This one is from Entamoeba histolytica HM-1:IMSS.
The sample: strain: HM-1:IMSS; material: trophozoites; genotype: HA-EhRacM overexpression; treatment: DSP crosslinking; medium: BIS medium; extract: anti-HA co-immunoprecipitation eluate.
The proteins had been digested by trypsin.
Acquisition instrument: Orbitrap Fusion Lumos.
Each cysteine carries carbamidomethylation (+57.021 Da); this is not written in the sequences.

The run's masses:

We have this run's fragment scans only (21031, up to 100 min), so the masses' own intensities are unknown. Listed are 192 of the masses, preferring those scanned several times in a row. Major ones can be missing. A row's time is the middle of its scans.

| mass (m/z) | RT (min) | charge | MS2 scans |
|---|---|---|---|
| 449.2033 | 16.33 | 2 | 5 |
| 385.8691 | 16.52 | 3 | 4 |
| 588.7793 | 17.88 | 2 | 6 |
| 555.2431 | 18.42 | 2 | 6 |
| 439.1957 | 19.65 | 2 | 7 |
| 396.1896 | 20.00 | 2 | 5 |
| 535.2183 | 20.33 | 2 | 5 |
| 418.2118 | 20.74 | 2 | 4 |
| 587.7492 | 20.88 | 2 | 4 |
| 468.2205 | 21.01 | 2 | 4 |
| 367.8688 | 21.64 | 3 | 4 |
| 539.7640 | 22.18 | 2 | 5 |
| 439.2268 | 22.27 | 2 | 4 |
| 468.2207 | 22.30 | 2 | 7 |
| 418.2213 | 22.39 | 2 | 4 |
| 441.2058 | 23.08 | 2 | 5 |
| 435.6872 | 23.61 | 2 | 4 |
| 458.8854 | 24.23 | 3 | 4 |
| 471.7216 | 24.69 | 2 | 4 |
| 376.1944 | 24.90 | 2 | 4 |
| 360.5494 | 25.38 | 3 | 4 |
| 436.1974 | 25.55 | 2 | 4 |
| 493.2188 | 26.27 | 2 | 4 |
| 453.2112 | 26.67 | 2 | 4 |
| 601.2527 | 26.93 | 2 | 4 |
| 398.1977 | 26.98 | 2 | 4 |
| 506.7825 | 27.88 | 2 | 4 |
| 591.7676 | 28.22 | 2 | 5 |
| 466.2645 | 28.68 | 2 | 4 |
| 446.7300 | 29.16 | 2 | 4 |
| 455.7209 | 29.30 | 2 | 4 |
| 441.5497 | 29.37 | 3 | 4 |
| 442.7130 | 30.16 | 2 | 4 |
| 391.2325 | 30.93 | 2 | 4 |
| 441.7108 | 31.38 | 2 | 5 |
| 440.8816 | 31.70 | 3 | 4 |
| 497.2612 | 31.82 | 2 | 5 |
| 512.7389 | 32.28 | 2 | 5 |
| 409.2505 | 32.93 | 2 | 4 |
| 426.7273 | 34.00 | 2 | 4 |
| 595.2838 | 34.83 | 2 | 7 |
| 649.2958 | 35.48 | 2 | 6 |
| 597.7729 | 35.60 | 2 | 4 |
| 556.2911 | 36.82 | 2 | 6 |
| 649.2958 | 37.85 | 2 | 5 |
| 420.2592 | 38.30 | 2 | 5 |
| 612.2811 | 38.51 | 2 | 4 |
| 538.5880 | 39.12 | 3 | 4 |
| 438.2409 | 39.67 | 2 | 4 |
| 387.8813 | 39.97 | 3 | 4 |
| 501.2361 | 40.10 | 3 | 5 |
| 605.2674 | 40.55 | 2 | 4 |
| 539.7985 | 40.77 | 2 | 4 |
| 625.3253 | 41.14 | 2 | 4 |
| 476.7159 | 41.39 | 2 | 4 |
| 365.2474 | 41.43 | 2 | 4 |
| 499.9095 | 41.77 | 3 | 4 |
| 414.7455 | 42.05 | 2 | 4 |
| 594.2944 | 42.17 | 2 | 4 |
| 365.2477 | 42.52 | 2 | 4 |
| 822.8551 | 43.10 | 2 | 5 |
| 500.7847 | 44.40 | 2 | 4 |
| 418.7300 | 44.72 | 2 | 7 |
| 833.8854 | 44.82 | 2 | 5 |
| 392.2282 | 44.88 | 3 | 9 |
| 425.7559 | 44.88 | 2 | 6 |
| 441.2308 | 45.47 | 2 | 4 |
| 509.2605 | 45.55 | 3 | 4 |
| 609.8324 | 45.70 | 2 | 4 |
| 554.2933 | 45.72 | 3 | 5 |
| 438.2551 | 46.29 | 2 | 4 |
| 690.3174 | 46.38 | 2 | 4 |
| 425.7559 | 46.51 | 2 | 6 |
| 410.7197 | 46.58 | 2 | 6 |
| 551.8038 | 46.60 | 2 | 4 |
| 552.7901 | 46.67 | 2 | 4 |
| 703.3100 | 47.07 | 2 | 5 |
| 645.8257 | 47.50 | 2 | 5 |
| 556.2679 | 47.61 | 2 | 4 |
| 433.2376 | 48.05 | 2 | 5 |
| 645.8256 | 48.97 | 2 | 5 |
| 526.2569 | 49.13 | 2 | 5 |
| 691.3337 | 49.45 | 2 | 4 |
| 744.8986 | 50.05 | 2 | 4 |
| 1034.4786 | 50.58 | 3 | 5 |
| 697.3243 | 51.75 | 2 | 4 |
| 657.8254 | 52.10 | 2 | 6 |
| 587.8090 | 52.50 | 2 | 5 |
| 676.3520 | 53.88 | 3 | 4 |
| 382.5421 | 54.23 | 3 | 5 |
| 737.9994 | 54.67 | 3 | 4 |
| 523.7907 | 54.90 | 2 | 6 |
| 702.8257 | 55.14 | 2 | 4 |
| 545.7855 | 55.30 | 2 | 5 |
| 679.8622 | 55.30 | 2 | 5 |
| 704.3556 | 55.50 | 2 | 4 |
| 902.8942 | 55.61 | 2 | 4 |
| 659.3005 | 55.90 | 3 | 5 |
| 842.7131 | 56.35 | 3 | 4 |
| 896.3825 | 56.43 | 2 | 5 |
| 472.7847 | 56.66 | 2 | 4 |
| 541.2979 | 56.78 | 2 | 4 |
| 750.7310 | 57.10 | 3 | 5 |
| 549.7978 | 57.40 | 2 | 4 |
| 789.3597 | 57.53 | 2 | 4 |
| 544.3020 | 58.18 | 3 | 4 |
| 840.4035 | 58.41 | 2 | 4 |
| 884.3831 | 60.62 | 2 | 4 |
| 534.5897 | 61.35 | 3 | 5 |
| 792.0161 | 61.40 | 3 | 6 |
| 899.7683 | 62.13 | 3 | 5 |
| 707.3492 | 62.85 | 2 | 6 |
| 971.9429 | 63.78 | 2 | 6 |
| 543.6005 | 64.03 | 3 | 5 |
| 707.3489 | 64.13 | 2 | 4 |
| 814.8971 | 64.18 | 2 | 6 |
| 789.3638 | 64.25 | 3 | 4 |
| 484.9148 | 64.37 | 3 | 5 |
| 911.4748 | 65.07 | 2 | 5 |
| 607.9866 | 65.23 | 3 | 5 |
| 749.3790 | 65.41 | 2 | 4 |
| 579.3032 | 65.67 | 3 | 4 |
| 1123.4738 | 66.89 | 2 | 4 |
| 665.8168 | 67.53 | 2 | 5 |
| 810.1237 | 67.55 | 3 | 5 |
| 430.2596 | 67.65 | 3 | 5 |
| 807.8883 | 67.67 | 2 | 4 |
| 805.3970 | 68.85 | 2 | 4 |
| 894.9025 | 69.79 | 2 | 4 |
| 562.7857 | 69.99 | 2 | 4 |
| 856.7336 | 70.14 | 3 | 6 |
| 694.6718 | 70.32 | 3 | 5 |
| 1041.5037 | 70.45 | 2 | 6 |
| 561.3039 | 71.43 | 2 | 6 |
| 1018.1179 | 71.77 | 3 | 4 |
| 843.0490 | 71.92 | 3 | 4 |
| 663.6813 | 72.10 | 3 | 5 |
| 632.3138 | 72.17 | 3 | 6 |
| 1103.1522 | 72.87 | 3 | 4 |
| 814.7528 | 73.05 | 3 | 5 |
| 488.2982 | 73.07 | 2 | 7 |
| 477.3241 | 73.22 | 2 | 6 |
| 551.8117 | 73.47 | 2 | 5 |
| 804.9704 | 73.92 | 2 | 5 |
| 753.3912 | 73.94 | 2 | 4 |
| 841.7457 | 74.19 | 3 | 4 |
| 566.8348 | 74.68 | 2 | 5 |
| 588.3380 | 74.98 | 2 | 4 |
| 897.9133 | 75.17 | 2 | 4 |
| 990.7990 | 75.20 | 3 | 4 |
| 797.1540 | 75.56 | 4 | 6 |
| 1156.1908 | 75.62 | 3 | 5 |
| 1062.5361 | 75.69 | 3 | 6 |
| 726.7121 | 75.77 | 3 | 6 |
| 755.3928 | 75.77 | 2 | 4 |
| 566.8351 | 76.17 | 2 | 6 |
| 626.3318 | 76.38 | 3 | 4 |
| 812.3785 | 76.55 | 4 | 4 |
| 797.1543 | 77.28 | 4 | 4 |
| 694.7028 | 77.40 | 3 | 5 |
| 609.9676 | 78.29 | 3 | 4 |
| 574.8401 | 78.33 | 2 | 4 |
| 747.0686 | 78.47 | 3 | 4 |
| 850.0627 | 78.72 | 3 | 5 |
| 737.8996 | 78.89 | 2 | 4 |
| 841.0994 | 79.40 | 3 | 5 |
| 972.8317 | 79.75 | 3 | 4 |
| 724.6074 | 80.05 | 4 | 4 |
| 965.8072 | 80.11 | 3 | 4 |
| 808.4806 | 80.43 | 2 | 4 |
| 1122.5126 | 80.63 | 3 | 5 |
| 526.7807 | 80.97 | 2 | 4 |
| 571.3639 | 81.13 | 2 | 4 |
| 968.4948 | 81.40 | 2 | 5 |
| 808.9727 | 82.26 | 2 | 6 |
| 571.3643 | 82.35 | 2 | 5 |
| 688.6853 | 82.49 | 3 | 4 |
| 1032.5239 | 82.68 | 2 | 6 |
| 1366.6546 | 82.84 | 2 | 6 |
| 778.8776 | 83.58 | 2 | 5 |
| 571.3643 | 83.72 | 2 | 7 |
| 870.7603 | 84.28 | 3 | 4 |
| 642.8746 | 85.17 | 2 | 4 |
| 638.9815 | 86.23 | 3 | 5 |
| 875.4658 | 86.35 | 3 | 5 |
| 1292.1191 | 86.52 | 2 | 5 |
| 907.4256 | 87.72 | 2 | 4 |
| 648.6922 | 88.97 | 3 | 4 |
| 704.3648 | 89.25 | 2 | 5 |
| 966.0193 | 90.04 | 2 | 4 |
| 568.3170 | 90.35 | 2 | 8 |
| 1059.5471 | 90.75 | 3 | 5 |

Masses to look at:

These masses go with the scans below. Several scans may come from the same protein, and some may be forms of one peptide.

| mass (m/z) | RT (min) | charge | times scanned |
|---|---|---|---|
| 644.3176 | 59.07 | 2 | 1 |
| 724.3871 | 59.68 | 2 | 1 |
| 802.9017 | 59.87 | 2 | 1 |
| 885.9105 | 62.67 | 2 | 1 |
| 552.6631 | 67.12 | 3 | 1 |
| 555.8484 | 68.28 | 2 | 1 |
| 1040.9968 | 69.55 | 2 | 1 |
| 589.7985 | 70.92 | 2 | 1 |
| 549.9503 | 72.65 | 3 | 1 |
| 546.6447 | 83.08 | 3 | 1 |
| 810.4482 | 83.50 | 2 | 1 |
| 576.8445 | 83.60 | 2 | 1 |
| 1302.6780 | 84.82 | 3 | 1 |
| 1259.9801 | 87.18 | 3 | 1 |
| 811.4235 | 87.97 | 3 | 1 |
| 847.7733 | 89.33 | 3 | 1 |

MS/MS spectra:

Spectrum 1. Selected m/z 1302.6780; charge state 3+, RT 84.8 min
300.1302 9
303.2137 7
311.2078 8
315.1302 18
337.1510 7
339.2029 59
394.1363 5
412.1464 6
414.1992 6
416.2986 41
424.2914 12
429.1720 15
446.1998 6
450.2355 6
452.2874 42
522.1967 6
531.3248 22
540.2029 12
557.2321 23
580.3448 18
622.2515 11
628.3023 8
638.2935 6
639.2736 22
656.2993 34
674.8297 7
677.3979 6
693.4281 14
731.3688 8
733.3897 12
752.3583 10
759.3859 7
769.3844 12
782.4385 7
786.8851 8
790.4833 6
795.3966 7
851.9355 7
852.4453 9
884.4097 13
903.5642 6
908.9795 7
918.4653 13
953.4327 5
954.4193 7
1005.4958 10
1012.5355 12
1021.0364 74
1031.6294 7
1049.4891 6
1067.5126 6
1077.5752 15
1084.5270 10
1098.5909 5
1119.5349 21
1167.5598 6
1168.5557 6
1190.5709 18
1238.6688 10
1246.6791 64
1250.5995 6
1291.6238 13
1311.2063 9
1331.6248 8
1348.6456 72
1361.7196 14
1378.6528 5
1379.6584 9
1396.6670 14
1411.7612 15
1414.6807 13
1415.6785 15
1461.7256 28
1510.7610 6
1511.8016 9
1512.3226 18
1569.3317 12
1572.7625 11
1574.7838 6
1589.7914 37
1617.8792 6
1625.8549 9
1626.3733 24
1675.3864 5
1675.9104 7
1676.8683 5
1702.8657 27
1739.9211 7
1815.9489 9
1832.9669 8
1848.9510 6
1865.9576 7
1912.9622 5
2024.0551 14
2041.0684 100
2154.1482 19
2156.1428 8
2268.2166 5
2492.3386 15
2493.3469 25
Top candidate: NQGEQVLDSLTTQPQLLPQIIQLGTANSGQSDDIRK
Probability: 99%
Matched peaks:
| m/z | ion |
|---|---|
| 300.1302 | b3 |
| 303.2137 | y2 |
| 315.1302 | int(QGE) |
| 339.2029 | int(PQL) |
| 412.1464 | b4-NH3 |
| 414.1992 | int(GEQV) |
| 416.2986 | y3 |
| 429.1720 | b4 |
| 452.2874 | int(PQLL) |
| 531.3248 | y4 |
| 540.2029 | b5-NH3 |
| 557.2321 | b5 |
| 580.3448 | int(PQIIQ) |
| 628.3023 | a6 |
| 638.2935 | b6-H2O |
| 639.2736 | b6-NH3 |
| 656.2993 | b6 |
| 674.8297 | y13^2 |
| 677.3979 | int(PQLLPQ) |
| 693.4281 | int(PQIIQL) |
| 731.3688 | y14^2 |
| 733.3897 | y6 |
| 752.3583 | b7-NH3 |
| 769.3844 | b7 |
| 786.8851 | y15-NH3^2 |
| 795.3966 | y15^2 |
| 851.9355 | y16^2 |
| 884.4097 | b8 |
| 918.4653 | y8 |
| 953.4327 | b9-H2O |
| 954.4193 | b9-NH3 |
| 1005.4958 | y9 |
| 1012.5355 | y19-NH3^2 |
| 1021.0364 | y19^2 |
| 1067.5126 | b10-NH3 |
| 1077.5752 | y20^2 |
| 1084.5270 | b10 |
| 1119.5349 | y10 |
| 1167.5598 | b11-H2O |
| 1168.5557 | b11-NH3 |
| 1190.5709 | y11 |
| 1246.6791 | y23^2 |
| 1291.6238 | y12 |
| 1331.6248 | y13-NH3 |
| 1348.6456 | y13 |
| 1396.6670 | b13-H2O |
| 1411.7612 | y26^2 |
| 1414.6807 | b13 |
| 1415.6785 | b13+i |
| 1461.7256 | y14 |
| 1511.8016 | y28^2 |
| 1569.3317 | y29^2 |
| 1572.7625 | y15-NH3 |
| 1589.7914 | y15 |
| 1625.8549 | y30^2 |
| 1675.3864 | y31^2 |
| 1702.8657 | y16 |
| 1815.9489 | y17 |
| 1848.9510 | b17-NH3 |
| 1865.9576 | b17 |
| 2024.0551 | y19-NH3 |
| 2041.0684 | y19 |
| 2154.1482 | y20 |
| 2492.3386 | y23 |
| 2493.3469 | y23+i |

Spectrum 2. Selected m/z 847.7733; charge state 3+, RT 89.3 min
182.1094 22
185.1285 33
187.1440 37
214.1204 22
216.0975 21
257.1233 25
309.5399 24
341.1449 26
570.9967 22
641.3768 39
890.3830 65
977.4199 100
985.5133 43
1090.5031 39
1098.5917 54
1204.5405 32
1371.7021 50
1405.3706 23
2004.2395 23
Top candidate: ETQQSALEIAVCLISQEPHLFK
Probability: 60%
Matched peaks:
| m/z | ion |
|---|---|
| 341.1449 | b3-H2O |
| 641.3768 | y5 |
| 985.5133 | y8 |
| 1098.5917 | y9 |
| 1371.7021 | y11 |
Looks chimeric with: TLVEGIEEVAEAVNLSGIDDDAER [z=3] - y8 890.3830, y9 977.4199, y10 1090.5031, y11 1204.5405

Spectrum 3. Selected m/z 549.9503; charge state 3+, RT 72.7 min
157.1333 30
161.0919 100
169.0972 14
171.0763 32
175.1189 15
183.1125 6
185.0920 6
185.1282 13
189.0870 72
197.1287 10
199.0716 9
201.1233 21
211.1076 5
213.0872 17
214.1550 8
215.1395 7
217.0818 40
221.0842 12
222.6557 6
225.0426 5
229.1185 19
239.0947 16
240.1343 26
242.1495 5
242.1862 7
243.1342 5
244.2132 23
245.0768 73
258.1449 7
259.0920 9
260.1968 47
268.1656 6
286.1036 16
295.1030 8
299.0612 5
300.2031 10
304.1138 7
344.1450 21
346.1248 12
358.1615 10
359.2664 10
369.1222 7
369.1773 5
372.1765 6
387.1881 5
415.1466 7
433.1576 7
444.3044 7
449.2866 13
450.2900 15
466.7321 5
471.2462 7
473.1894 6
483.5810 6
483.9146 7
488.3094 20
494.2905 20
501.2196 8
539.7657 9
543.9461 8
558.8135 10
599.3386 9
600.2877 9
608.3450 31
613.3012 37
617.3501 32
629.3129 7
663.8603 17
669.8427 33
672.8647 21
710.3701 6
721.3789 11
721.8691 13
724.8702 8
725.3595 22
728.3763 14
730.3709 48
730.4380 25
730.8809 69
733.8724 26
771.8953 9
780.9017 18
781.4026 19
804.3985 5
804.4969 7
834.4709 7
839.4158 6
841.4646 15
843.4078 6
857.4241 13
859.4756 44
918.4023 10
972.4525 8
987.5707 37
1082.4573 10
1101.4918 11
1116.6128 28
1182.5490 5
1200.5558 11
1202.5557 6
Top candidate: STDEVEKEIEEVIK
Probability: 99%
Matched peaks:
| m/z | ion |
|---|---|
| 161.0919 | a2 |
| 171.0763 | b2-H2O |
| 189.0870 | b2 |
| 199.0716 | int(TD-H2O) |
| 201.1233 | int(EV-CO) |
| 211.1076 | int(EV-H2O) |
| 215.1395 | int(EI-CO) |
| 217.0818 | int(TD) |
| 229.1185 | int(EV) |
| 240.1343 | int(EK-H2O) |
| 242.1862 | y2-H2O |
| 243.1342 | int(EI) |
| 245.0768 | int(DE) |
| 258.1449 | int(EK) |
| 259.0920 | int(EE) |
| 260.1968 | y2 |
| 286.1036 | b3-H2O |
| 304.1138 | b3 |
| 344.1450 | int(DEV) |
| 346.1248 | int(TDE) |
| 358.1615 | int(EVE) |
| 359.2664 | y3 |
| 369.1773 | int(EKE-H2O) |
| 372.1765 | int(EIE) |
| 387.1881 | int(EKE) |
| 415.1466 | b4-H2O |
| 433.1576 | b4 |
| 471.2462 | int(IEEV) |
| 473.1894 | int(DEVE) |
| 488.3094 | y4 |
| 494.2905 | y8^2 |
| 501.2196 | int(EIEE) |
| 543.9461 | p-H2O^3 |
| 558.8135 | y9^2 |
| 599.3386 | y5-H2O |
| 608.3450 | y10^2 |
| 617.3501 | y5 |
| 663.8603 | y11-H2O^2 |
| 672.8647 | y11^2 |
| 721.3789 | y12-H2O^2 |
| 721.8691 | y12-NH3^2 |
| 730.3709 | y12^2 |
| 730.4380 | y6 |
| 771.8953 | y13-H2O^2 |
| 780.9017 | y13^2 |
| 781.4026 | y13^2+i |
| 841.4646 | y7-H2O |
| 859.4756 | y7 |
| 918.4023 | b8 |
| 987.5707 | y8 |
| 1116.6128 | y9 |

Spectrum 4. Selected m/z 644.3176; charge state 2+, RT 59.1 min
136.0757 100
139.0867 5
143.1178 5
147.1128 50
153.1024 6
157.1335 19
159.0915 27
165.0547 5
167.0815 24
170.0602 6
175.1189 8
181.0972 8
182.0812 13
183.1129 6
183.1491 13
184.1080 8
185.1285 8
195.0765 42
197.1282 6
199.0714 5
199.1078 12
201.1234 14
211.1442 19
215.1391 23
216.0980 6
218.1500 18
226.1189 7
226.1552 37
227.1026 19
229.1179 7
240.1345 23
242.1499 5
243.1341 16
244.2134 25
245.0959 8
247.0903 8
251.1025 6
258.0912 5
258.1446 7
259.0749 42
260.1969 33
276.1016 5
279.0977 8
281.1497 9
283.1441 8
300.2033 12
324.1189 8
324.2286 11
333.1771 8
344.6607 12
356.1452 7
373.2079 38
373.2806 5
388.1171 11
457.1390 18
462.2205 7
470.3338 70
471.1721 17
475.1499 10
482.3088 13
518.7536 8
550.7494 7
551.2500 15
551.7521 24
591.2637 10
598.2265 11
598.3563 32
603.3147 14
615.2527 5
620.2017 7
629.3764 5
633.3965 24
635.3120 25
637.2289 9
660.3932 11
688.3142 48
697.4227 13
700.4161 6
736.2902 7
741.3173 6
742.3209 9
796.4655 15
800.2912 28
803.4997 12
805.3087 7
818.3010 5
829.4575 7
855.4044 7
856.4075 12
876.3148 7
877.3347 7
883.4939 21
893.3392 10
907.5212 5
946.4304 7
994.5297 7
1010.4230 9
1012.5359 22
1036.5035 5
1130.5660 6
Top candidate: QM(ox)ESYYPLLK
Probability: 99%
Matched peaks:
| m/z | ion |
|---|---|
| 136.0757 | imm. Y |
| 147.1128 | y1 |
| 258.0912 | b2-H2O |
| 259.0749 | b2-NH3 |
| 260.1969 | y2 |
| 276.1016 | b2 |
| 324.2286 | int(PLL) |
| 373.2806 | y3 |
| 388.1171 | b3-NH3 |
| 470.3338 | y4 |
| 475.1499 | b4-NH3 |
| 633.3965 | y5 |
| 635.3120 | p-H2O^2 |
| 637.2289 | b5-H2O |
| 796.4655 | y6 |
| 800.2912 | b6-H2O |
| 818.3010 | b6 |
| 883.4939 | y7 |
| 994.5297 | y8-H2O |
| 1010.4230 | b8-H2O |
| 1012.5359 | y8 |
Looks chimeric with: WGGENAYDLQVVPKPKE [z=3] - y3 373.2079, y5 598.3563, b6 615.2527, y6 697.4227, b8 893.3392

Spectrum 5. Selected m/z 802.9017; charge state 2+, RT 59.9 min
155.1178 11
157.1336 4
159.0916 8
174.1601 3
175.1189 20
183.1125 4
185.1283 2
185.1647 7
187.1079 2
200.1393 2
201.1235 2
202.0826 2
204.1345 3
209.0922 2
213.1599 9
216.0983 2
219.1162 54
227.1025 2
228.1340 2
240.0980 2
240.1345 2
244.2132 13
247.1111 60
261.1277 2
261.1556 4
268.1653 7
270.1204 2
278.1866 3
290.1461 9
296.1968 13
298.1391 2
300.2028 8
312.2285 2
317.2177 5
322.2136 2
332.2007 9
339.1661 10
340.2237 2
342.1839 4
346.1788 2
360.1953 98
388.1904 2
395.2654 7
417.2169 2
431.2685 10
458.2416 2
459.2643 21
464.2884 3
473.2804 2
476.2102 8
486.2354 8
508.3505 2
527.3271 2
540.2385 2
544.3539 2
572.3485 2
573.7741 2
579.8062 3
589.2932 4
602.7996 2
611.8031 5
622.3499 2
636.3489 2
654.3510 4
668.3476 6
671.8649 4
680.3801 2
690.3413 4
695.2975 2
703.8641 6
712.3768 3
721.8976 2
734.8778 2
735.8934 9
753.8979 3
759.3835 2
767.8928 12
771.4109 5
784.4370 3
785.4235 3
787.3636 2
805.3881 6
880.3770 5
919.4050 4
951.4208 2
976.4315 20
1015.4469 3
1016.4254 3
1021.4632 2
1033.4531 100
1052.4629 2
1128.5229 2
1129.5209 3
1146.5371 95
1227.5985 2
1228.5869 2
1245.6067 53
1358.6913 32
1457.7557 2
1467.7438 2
Top candidate: M(ox)VLVLGGDNTLGEDR
Probability: 99%
Matched peaks:
| m/z | ion |
|---|---|
| 175.1189 | y1 |
| 183.1125 | b2-CH4SO |
| 185.1647 | int(VL-CO) |
| 213.1599 | int(VL) |
| 216.0983 | int(NT) |
| 219.1162 | a2 |
| 228.1340 | int(LGG) |
| 247.1111 | b2 |
| 290.1461 | y2 |
| 296.1968 | b3-CH4SO |
| 312.2285 | int(VLV) |
| 332.2007 | a3 |
| 342.1839 | b3-H2O |
| 360.1953 | b3 |
| 395.2654 | b4-CH4SO |
| 431.2685 | a4 |
| 459.2643 | b4 |
| 476.2102 | y4 |
| 508.3505 | b5-CH4SO |
| 544.3539 | a5 |
| 572.3485 | b5 |
| 573.7741 | y11^2 |
| 589.2932 | y5 |
| 690.3413 | y6 |
| 787.3636 | y7-NH3 |
| 919.4050 | y8 |
| 976.4315 | y9 |
| 1015.4469 | y10-H2O |
| 1016.4254 | y10-NH3 |
| 1033.4531 | y10 |
| 1128.5229 | y11-H2O |
| 1129.5209 | y11-NH3 |
| 1146.5371 | y11 |
| 1227.5985 | y12-H2O |
| 1228.5869 | y12-NH3 |
| 1245.6067 | y12 |
| 1358.6913 | y13 |
| 1457.7557 | y14 |

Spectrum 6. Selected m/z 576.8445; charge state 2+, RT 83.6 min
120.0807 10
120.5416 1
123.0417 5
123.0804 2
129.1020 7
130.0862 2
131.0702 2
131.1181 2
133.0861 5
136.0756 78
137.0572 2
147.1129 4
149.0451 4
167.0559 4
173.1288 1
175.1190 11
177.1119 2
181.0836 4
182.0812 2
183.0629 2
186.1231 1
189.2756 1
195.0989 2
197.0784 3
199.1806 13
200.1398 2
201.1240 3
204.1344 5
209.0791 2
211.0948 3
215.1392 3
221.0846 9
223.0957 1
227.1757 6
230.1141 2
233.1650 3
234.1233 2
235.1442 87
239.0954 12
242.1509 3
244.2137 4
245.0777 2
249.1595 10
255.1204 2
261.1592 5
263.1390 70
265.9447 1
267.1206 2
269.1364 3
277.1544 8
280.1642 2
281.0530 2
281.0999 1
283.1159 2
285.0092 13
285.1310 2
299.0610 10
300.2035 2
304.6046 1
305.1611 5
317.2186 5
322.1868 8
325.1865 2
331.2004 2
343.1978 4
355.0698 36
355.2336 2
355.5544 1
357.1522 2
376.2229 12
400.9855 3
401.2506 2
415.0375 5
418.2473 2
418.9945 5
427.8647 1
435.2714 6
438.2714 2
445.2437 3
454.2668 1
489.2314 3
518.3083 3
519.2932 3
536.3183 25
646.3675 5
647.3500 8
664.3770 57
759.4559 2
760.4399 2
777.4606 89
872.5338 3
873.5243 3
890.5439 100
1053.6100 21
Top candidate: VYLLQTLFR
Probability: 99%
Matched peaks:
| m/z | ion |
|---|---|
| 120.0807 | imm. F |
| 136.0756 | imm. Y |
| 175.1190 | y1 |
| 199.1806 | int(LL-CO) |
| 215.1392 | int(TL) |
| 227.1757 | int(LL) |
| 230.1141 | int(QT) |
| 233.1650 | int(LF-CO) |
| 235.1442 | a2 |
| 242.1509 | int(LQ) |
| 249.1595 | int(YL-CO) |
| 261.1592 | int(LF) |
| 263.1390 | b2 |
| 277.1544 | int(YL) |
| 305.1611 | y2-NH3 |
| 322.1868 | y2 |
| 325.1865 | int(LQT-H2O) |
| 343.1978 | int(LQT) |
| 355.2336 | int(LLQ) |
| 376.2229 | b3 |
| 418.2473 | y3-NH3 |
| 435.2714 | y3 |
| 518.3083 | y4-H2O |
| 519.2932 | y4-NH3 |
| 536.3183 | y4 |
| 646.3675 | y5-H2O |
| 647.3500 | y5-NH3 |
| 664.3770 | y5 |
| 759.4559 | y6-H2O |
| 760.4399 | y6-NH3 |
| 777.4606 | y6 |
| 872.5338 | y7-H2O |
| 873.5243 | y7-NH3 |
| 890.5439 | y7 |
| 1053.6100 | y8 |

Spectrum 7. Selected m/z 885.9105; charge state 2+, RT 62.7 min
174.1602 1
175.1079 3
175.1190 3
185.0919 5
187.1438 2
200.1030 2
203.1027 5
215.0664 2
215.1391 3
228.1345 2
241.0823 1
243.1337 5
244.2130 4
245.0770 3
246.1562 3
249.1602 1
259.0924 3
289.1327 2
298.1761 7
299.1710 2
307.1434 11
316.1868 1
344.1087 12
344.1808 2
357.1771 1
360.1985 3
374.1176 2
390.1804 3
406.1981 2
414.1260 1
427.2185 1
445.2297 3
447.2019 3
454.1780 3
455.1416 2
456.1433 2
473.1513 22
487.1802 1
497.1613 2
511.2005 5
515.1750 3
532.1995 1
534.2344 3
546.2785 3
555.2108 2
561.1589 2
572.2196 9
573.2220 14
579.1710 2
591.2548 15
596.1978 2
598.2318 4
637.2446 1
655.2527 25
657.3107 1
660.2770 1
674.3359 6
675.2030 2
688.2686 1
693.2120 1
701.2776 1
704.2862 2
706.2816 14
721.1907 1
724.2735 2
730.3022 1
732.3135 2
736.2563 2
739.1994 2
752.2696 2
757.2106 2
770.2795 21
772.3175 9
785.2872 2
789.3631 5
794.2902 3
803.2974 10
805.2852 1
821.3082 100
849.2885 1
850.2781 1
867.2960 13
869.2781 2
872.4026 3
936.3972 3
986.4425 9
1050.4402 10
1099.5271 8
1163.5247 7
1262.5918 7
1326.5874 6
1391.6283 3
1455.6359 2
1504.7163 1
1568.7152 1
Top candidate: TTLEYLNM(ox)DQWNAR
Probability: 99%
Matched peaks:
| m/z | ion |
|---|---|
| 175.1079 | a2 |
| 175.1190 | y1 |
| 185.0919 | b2-H2O |
| 203.1027 | b2 |
| 246.1562 | y2 |
| 298.1761 | b3-H2O |
| 316.1868 | b3 |
| 360.1985 | y3 |
| 427.2185 | b4-H2O |
| 445.2297 | b4 |
| 546.2785 | y4 |
| 657.3107 | y5-NH3 |
| 674.3359 | y5 |
| 789.3631 | y6 |
| 872.4026 | y7-CH4SO |
| 936.3972 | y7 |
| 986.4425 | y8-CH4SO |
| 1050.4402 | y8 |
| 1099.5271 | y9-CH4SO |
| 1163.5247 | y9 |
| 1262.5918 | y10-CH4SO |
| 1326.5874 | y10 |
| 1391.6283 | y11-CH4SO |
| 1455.6359 | y11 |
| 1504.7163 | y12-CH4SO |
| 1568.7152 | y12 |

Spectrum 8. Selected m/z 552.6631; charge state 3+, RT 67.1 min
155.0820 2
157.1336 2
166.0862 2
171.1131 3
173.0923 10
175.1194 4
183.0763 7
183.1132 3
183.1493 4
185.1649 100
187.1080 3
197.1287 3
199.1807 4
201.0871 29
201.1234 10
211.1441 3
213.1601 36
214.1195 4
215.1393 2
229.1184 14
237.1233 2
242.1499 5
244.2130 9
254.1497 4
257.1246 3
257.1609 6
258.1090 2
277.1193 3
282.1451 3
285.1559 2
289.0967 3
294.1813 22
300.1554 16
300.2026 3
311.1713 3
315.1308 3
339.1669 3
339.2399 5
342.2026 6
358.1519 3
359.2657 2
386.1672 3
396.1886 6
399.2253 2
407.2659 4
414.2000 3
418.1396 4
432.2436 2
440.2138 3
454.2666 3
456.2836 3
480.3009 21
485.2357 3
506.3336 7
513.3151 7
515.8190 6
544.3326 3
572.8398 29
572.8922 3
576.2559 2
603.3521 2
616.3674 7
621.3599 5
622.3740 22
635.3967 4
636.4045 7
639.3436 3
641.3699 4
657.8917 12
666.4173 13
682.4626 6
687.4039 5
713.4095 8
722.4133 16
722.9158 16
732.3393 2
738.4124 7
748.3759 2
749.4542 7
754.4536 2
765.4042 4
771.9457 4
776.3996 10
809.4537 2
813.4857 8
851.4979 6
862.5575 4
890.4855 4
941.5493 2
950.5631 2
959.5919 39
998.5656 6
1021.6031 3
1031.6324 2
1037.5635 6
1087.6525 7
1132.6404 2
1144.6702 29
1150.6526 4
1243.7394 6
Top candidate: IVEAVGGAPIKDVLFK
Probability: 99%
Matched peaks:
| m/z | ion |
|---|---|
| 171.1131 | int(AV) |
| 173.0923 | int(EA-CO) |
| 183.0763 | int(EA-H2O) |
| 183.1493 | int(PI-CO) |
| 185.1649 | a2 |
| 201.0871 | int(EA) |
| 201.1234 | int(VE-CO) |
| 211.1441 | int(PI) |
| 213.1601 | b2 |
| 214.1195 | int(VGG) |
| 229.1184 | int(VE) |
| 282.1451 | int(VEA-H2O) |
| 285.1559 | int(AVGG) |
| 294.1813 | y2 |
| 300.1554 | int(VEA) |
| 339.2399 | int(PIK) |
| 342.2026 | b3 |
| 399.2253 | int(VEAV) |
| 407.2659 | y3 |
| 454.2666 | int(PIKD) |
| 456.2836 | int(IKDV) |
| 480.3009 | y8^2 |
| 506.3336 | y4 |
| 515.8190 | y9^2 |
| 544.3326 | y10^2 |
| 572.8398 | y11^2 |
| 603.3521 | y5-H2O |
| 621.3599 | y5 |
| 622.3740 | y12^2 |
| 657.8917 | y13^2 |
| 666.4173 | int(PIKDVL) |
| 713.4095 | y14-H2O^2 |
| 722.4133 | y14^2 |
| 722.9158 | y14^2+i |
| 749.4542 | y6 |
| 771.9457 | y15^2 |
| 959.5919 | y8 |
| 1087.6525 | y10 |
| 1132.6404 | b12-H2O |
| 1144.6702 | y11 |
| 1150.6526 | b12 |
| 1243.7394 | y12 |
Looks chimeric with: NPVHFGLLCQELVK [z=3] - b3 311.1713, y3 359.2657, y5 616.3674, b7 765.4042, y6 776.3996

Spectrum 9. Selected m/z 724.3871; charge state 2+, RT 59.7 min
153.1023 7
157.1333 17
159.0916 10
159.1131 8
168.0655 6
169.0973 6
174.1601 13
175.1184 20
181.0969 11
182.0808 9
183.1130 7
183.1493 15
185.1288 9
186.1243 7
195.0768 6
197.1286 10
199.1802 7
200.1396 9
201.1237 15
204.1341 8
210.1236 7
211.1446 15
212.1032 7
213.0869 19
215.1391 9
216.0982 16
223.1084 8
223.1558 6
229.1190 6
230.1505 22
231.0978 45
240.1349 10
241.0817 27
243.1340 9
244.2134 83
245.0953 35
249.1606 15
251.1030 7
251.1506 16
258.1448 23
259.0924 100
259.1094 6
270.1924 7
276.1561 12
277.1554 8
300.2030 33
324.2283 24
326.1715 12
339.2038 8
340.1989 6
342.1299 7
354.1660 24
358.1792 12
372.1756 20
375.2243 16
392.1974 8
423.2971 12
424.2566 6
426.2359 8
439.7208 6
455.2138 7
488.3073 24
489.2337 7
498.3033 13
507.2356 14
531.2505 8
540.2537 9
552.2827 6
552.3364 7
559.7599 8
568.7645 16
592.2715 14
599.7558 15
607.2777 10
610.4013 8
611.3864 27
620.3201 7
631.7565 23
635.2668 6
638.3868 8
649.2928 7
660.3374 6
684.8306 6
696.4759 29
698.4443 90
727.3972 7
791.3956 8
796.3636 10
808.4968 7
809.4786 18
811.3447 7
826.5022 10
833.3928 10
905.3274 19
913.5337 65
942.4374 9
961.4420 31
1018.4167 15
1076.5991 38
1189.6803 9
Top candidate: EELYSQPILVEK
Probability: 99%
Matched peaks:
| m/z | ion |
|---|---|
| 231.0978 | a2 |
| 241.0817 | b2-H2O |
| 258.1448 | y2-H2O |
| 259.0924 | b2 |
| 276.1561 | y2 |
| 324.2283 | int(PIL) |
| 339.2038 | int(QPI) |
| 354.1660 | b3-H2O |
| 372.1756 | b3 |
| 375.2243 | y3 |
| 423.2971 | int(PILV) |
| 426.2359 | int(SQPI) |
| 488.3073 | y4 |
| 552.3364 | int(PILVE) |
| 698.4443 | y6 |
| 808.4968 | y7-H2O |
| 809.4786 | y7-NH3 |
| 826.5022 | y7 |
| 913.5337 | y8 |
| 1076.5991 | y9 |
| 1189.6803 | y10 |

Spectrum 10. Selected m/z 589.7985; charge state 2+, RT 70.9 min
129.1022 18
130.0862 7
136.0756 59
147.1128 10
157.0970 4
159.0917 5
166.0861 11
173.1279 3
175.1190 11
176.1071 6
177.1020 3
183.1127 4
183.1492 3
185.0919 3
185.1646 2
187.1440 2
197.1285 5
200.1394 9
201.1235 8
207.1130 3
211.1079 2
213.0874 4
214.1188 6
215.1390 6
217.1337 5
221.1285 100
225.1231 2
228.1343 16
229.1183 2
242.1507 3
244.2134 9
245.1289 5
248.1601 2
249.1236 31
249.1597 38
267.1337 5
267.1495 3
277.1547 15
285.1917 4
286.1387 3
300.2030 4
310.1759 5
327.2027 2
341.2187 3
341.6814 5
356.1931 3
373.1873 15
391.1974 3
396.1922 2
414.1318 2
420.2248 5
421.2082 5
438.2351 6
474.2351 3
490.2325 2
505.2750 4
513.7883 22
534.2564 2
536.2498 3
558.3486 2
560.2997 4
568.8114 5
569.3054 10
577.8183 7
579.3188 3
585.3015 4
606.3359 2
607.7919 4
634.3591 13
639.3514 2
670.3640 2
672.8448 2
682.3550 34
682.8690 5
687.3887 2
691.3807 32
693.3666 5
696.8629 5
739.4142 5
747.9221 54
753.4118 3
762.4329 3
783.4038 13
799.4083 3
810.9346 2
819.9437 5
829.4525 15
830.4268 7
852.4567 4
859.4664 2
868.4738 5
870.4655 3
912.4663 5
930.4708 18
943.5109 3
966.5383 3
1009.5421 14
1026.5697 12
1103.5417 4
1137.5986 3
Top candidate: TFFTPFQYK
Probability: 99%
Matched peaks:
| m/z | ion |
|---|---|
| 129.1022 | y1-H2O |
| 130.0862 | y1-NH3 |
| 136.0756 | imm. Y |
| 147.1128 | y1 |
| 221.1285 | a2 |
| 249.1236 | b2 |
| 310.1759 | y2 |
| 341.6814 | y5^2 |
| 373.1873 | int(PFQ) |
| 396.1922 | b3 |
| 420.2248 | y3-H2O |
| 421.2082 | y3-NH3 |
| 438.2351 | y3 |
| 474.2351 | int(TPFQ) |
| 536.2498 | int(PFQY) |
| 585.3015 | y4 |
| 682.3550 | y5 |
| 783.4038 | y6 |
| 912.4663 | y7-H2O |
| 930.4708 | y7 |
Looks chimeric with: VGGVLLQCIHSGFGLGR [z=3] - b2 157.0970, y1 175.1190, b3 214.1188, y6 606.3359, y7 693.3666, y8 830.4268, y9 943.5109, y10 1103.5417

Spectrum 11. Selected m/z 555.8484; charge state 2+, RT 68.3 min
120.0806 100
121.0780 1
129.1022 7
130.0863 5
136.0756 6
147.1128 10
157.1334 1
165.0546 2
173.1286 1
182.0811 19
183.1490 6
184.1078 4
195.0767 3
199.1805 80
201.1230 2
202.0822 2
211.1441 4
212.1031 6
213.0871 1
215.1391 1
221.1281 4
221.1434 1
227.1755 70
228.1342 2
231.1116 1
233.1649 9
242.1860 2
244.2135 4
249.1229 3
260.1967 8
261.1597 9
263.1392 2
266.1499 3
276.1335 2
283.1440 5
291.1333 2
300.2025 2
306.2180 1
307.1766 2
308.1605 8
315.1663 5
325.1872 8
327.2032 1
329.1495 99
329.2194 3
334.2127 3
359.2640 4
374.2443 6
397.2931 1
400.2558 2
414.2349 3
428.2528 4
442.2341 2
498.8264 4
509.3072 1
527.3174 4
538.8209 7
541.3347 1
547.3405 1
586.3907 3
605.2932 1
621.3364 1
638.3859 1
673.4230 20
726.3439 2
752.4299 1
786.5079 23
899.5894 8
Top candidate: NPLLSNIVLK
Probability: 99%
Matched peaks:
| m/z | ion |
|---|---|
| 129.1022 | y1-H2O |
| 130.0863 | y1-NH3 |
| 147.1128 | y1 |
| 184.1078 | a2 |
| 195.0767 | b2-NH3 |
| 212.1031 | b2 |
| 242.1860 | y2-H2O |
| 260.1967 | y2 |
| 307.1766 | b3-H2O |
| 308.1605 | b3-NH3 |
| 325.1872 | b3 |
| 359.2640 | y3 |
| 498.8264 | y9^2 |
| 586.3907 | y5 |
| 621.3364 | b6-H2O |
| 673.4230 | y6 |
| 752.4299 | b7 |
| 786.5079 | y7 |
| 899.5894 | y8 |

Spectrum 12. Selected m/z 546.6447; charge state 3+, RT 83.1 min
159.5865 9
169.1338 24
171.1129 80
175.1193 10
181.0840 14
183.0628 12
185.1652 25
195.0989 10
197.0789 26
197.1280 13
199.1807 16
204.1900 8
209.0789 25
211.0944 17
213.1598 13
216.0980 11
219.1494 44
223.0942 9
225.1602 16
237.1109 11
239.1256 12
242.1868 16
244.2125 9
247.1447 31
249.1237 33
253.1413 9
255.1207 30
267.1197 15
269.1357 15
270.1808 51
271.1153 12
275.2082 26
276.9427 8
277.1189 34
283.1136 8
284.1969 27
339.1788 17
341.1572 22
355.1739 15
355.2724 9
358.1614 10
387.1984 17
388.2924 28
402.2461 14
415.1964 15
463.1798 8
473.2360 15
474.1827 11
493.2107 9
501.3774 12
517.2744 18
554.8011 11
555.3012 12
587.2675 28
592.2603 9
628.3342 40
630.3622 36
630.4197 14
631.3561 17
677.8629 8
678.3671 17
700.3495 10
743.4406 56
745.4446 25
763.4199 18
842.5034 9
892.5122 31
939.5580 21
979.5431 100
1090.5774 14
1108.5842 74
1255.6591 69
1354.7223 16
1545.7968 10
Top candidate: IGLVFESFDEILKK
Probability: 99%
Matched peaks:
| m/z | ion |
|---|---|
| 171.1129 | b2 |
| 270.1808 | int(GLV) |
| 275.2082 | y2 |
| 284.1969 | b3 |
| 355.2724 | int(ILK) |
| 358.1614 | int(DEI) |
| 388.2924 | y3 |
| 501.3774 | y4 |
| 554.8011 | y9^2 |
| 555.3012 | y9^2+i |
| 628.3342 | y10^2 |
| 630.4197 | y5 |
| 677.8629 | y11^2 |
| 745.4446 | y6 |
| 892.5122 | y7 |
| 979.5431 | y8 |
| 1090.5774 | y9-H2O |
| 1108.5842 | y9 |
| 1255.6591 | y10 |
| 1354.7223 | y11 |

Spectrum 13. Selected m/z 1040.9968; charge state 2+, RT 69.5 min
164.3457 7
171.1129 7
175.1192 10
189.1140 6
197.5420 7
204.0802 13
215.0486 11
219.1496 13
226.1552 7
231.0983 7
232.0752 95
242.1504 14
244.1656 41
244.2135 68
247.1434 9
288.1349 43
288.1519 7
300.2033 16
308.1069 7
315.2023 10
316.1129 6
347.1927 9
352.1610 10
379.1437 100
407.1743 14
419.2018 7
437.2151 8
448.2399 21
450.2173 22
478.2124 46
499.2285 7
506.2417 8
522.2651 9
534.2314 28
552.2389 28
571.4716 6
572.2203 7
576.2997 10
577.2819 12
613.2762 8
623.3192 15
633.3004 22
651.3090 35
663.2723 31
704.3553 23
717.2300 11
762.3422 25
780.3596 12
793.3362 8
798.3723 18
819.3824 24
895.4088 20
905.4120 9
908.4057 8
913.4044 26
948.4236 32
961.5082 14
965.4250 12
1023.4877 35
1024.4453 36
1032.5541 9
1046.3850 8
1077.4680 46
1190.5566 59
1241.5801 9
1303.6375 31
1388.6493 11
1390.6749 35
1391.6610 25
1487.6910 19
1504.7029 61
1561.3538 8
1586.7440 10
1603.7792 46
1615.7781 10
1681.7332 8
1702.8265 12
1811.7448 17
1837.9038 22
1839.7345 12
Top candidate: ACFVVNSLLEEDQQTAEK
Probability: 99%
Matched peaks:
| m/z | ion |
|---|---|
| 204.0802 | a2 |
| 219.1496 | int(FV-CO) |
| 232.0752 | b2 |
| 247.1434 | int(FV) |
| 308.1069 | int(CF) |
| 347.1927 | y3 |
| 379.1437 | b3 |
| 407.1743 | int(CFV) |
| 448.2399 | y4 |
| 450.2173 | a4 |
| 478.2124 | b4 |
| 506.2417 | int(CFVV) |
| 576.2997 | y5 |
| 577.2819 | b5 |
| 704.3553 | y6 |
| 819.3824 | y7 |
| 948.4236 | y8 |
| 1077.4680 | y9 |
| 1190.5566 | y10 |
| 1303.6375 | y11 |
| 1390.6749 | y12 |
| 1487.6910 | b13-H2O |
| 1504.7029 | y13 |
| 1586.7440 | y14-NH3 |
| 1603.7792 | y14 |

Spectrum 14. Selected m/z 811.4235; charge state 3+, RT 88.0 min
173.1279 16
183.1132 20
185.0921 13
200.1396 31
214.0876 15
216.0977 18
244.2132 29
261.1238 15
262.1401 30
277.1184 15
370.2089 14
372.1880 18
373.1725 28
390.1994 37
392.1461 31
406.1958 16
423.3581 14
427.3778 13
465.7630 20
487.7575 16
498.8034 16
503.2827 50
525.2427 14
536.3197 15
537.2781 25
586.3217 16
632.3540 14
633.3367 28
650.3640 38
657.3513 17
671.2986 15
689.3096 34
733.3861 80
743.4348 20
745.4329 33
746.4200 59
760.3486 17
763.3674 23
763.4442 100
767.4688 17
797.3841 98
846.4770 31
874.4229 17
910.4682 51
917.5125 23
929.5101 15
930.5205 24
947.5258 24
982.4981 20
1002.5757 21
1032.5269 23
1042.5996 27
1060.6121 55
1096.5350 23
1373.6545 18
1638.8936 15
Top candidate: QVTAHLIPSIFEDAIFM(ox)IQDK
Probability: 99%
Matched peaks:
| m/z | ion |
|---|---|
| 185.0921 | int(PS) |
| 200.1396 | a2 |
| 262.1401 | y2 |
| 277.1184 | int(FE) |
| 372.1880 | y3-H2O |
| 373.1725 | y3-NH3 |
| 390.1994 | y3 |
| 392.1461 | int(FED) |
| 465.7630 | b9-NH3^2 |
| 503.2827 | y4 |
| 537.2781 | b5 |
| 586.3217 | y5-CH4SO |
| 632.3540 | b6-H2O |
| 633.3367 | b6-NH3 |
| 650.3640 | b6 |
| 689.3096 | int(PSIFED) |
| 733.3861 | y6-CH4SO |
| 745.4329 | b7-H2O |
| 746.4200 | b7-NH3 |
| 763.4442 | b7 |
| 797.3841 | y6 |
| 846.4770 | y7-CH4SO |
| 910.4682 | y7 |
| 917.5125 | y8-CH4SO |
| 929.5101 | b9-H2O |
| 930.5205 | b9-NH3 |
| 947.5258 | b9 |
| 1042.5996 | b10-H2O |
| 1060.6121 | b10 |
| 1096.5350 | y9 |

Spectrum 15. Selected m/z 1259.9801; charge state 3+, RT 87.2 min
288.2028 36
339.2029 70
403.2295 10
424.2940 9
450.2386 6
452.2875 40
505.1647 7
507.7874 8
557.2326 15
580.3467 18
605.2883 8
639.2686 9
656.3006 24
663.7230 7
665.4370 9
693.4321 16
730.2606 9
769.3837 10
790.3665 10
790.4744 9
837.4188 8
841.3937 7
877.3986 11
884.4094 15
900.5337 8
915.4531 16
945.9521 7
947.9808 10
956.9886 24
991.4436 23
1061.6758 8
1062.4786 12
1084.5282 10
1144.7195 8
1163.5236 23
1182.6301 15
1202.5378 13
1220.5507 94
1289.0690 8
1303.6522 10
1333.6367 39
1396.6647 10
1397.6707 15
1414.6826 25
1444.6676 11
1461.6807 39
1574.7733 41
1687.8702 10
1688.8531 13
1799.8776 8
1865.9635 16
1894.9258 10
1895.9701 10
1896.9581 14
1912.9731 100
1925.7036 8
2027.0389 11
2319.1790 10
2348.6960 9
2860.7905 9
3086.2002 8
Compared with scan 1, the neutral mass is about 128.09 Da lighter. Recurring here: scan 1's b5, b6, b7, b8, b10, b13 and b17. Shifted by that mass: scan 1's y3 to 288.2028 (y2 here), y4 to 403.2295 (y3 here), y6 to 605.2883 (y5 here), y8 to 790.3665 (y7 here), y9 to 877.3986 (y8 here).
Top candidate: NQGEQVLDSLTTQPQLLPQIIQLGTANSGQSDDIR
Probability: 99%
Matched peaks:
| m/z | ion |
|---|---|
| 288.2028 | y2 |
| 339.2029 | int(PQL) |
| 403.2295 | y3 |
| 452.2875 | int(PQLL) |
| 557.2326 | b5 |
| 580.3467 | int(PQIIQ) |
| 605.2883 | y5 |
| 639.2686 | b6-NH3 |
| 656.3006 | b6 |
| 693.4321 | int(PQIIQL) |
| 769.3837 | b7 |
| 790.3665 | y7 |
| 877.3986 | y8 |
| 884.4094 | b8 |
| 947.9808 | y18-H2O^2 |
| 956.9886 | y18^2 |
| 991.4436 | y9 |
| 1062.4786 | y10 |
| 1084.5282 | b10 |
| 1163.5236 | y11 |
| 1182.6301 | y22^2 |
| 1202.5378 | y12-H2O |
| 1220.5507 | y12 |
| 1333.6367 | y13 |
| 1396.6647 | b13-H2O |
| 1397.6707 | b13-H2O+i |
| 1414.6826 | b13 |
| 1444.6676 | y14-NH3 |
| 1461.6807 | y14 |
| 1574.7733 | y15 |
| 1687.8702 | y16 |
| 1865.9635 | b17 |
| 1912.9731 | y18 |

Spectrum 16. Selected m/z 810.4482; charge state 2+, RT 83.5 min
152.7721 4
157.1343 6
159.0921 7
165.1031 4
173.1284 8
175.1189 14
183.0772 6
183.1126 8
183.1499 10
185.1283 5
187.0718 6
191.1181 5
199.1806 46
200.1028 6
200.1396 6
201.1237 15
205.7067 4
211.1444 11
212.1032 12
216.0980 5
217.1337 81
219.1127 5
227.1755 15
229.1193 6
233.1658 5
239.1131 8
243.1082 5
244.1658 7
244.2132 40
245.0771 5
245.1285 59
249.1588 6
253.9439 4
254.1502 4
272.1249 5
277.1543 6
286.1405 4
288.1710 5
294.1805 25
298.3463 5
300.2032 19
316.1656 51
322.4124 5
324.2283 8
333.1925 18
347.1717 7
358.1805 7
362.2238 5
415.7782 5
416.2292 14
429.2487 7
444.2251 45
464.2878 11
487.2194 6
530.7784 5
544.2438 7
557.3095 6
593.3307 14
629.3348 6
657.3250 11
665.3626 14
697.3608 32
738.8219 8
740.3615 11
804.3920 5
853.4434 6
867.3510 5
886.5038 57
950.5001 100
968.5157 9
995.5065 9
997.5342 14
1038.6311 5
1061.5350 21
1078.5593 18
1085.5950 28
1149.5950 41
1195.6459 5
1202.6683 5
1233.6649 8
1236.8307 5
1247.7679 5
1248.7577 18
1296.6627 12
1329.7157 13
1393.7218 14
Top candidate: LLPFAQPLM(ox)EGIFK
Probability: 99%
Matched peaks:
| m/z | ion |
|---|---|
| 199.1806 | a2 |
| 227.1755 | b2 |
| 277.1543 | y2-NH3 |
| 294.1805 | y2 |
| 316.1656 | int(PFA) |
| 324.2283 | b3 |
| 347.1717 | int(FAQ) |
| 358.1805 | int(PLM(ox)) |
| 429.2487 | int(LPFA) |
| 444.2251 | int(PFAQ) |
| 464.2878 | y4 |
| 487.2194 | int(PLM(ox)E) |
| 530.7784 | y9-H2O^2 |
| 544.2438 | int(PLM(ox)EG) |
| 593.3307 | y5 |
| 657.3250 | int(PLM(ox)EGI) |
| 665.3626 | y12-CH4SO^2 |
| 697.3608 | y12^2 |
| 740.3615 | y6 |
| 853.4434 | y7 |
| 886.5038 | y8-CH4SO |
| 950.5001 | y8 |
| 1061.5350 | y9-NH3 |
| 1078.5593 | y9 |
| 1085.5950 | y10-CH4SO |
| 1149.5950 | y10 |
| 1296.6627 | y11 |
| 1329.7157 | y12-CH4SO |
| 1393.7218 | y12 |

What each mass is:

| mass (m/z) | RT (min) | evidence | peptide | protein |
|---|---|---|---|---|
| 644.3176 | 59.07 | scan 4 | QM(ox)ESYYPLLK | HEAT repeat domain containing protein (C4LSK5) |
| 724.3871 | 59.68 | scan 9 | EELYSQPILVEK | Uncharacterized protein (C4LWW0) |
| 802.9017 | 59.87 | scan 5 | M(ox)VLVLGGDNTLGEDR | HEAT repeat domain containing protein (C4LSK5) |
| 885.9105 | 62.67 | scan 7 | TTLEYLNM(ox)DQWNAR | HEAT repeat domain containing protein (C4LSK5) |
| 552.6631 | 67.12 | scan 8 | IVEAVGGAPIKDVLFK | HEAT repeat domain containing protein (C4LSK5) |
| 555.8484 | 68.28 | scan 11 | NPLLSNIVLK | HEAT repeat domain containing protein (C4LSK5) |
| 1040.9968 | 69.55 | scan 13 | ACFVVNSLLEEDQQTAEK | HEAT repeat domain containing protein (C4LSK5) |
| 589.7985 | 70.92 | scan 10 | TFFTPFQYK | HEAT repeat domain containing protein (C4LSK5) |
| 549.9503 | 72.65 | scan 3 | STDEVEKEIEEVIK | Uncharacterized protein (C4LWW0) |
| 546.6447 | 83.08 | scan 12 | IGLVFESFDEILKK | HEAT repeat domain containing protein (C4LSK5) |
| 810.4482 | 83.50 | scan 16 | LLPFAQPLM(ox)EGIFK | HEAT repeat domain containing protein (C4LSK5) |
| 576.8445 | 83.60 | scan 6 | VYLLQTLFR | HEAT repeat domain containing protein (C4LSK5) |
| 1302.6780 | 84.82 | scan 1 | NQGEQVLDSLTTQPQLLPQIIQLGTANSGQSDDIRK | HEAT repeat domain containing protein (C4LSK5) |
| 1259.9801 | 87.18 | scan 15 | NQGEQVLDSLTTQPQLLPQIIQLGTANSGQSDDIR | HEAT repeat domain containing protein (C4LSK5) |
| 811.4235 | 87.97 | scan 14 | QVTAHLIPSIFEDAIFM(ox)IQDK | HEAT repeat domain containing protein (C4LSK5) |
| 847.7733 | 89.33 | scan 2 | ETQQSALEIAVCLISQEPHLFK (uncertain) | HEAT repeat domain containing protein (C4LSK5), if the peptide is right |

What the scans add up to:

- Scans 1, 4, 5, 6, 7, 8, 10, 11, 12, 13, 14, 15 and 16: 13 peptides of HEAT repeat domain containing protein (EHI_151640, C4LSK5). These scans cover residues 21-56, 292-301, 339-368, 454-485, 512-521, 642-650, 683-703, 748-776 and 836-844 of its 1074 residues. Scan 2 may belong here too.
- Scans 3 and 9: 2 peptides of Uncharacterized protein (EHI_199150, C4LWW0). These scans cover residues 13-26 and 63-74 of its 161 residues.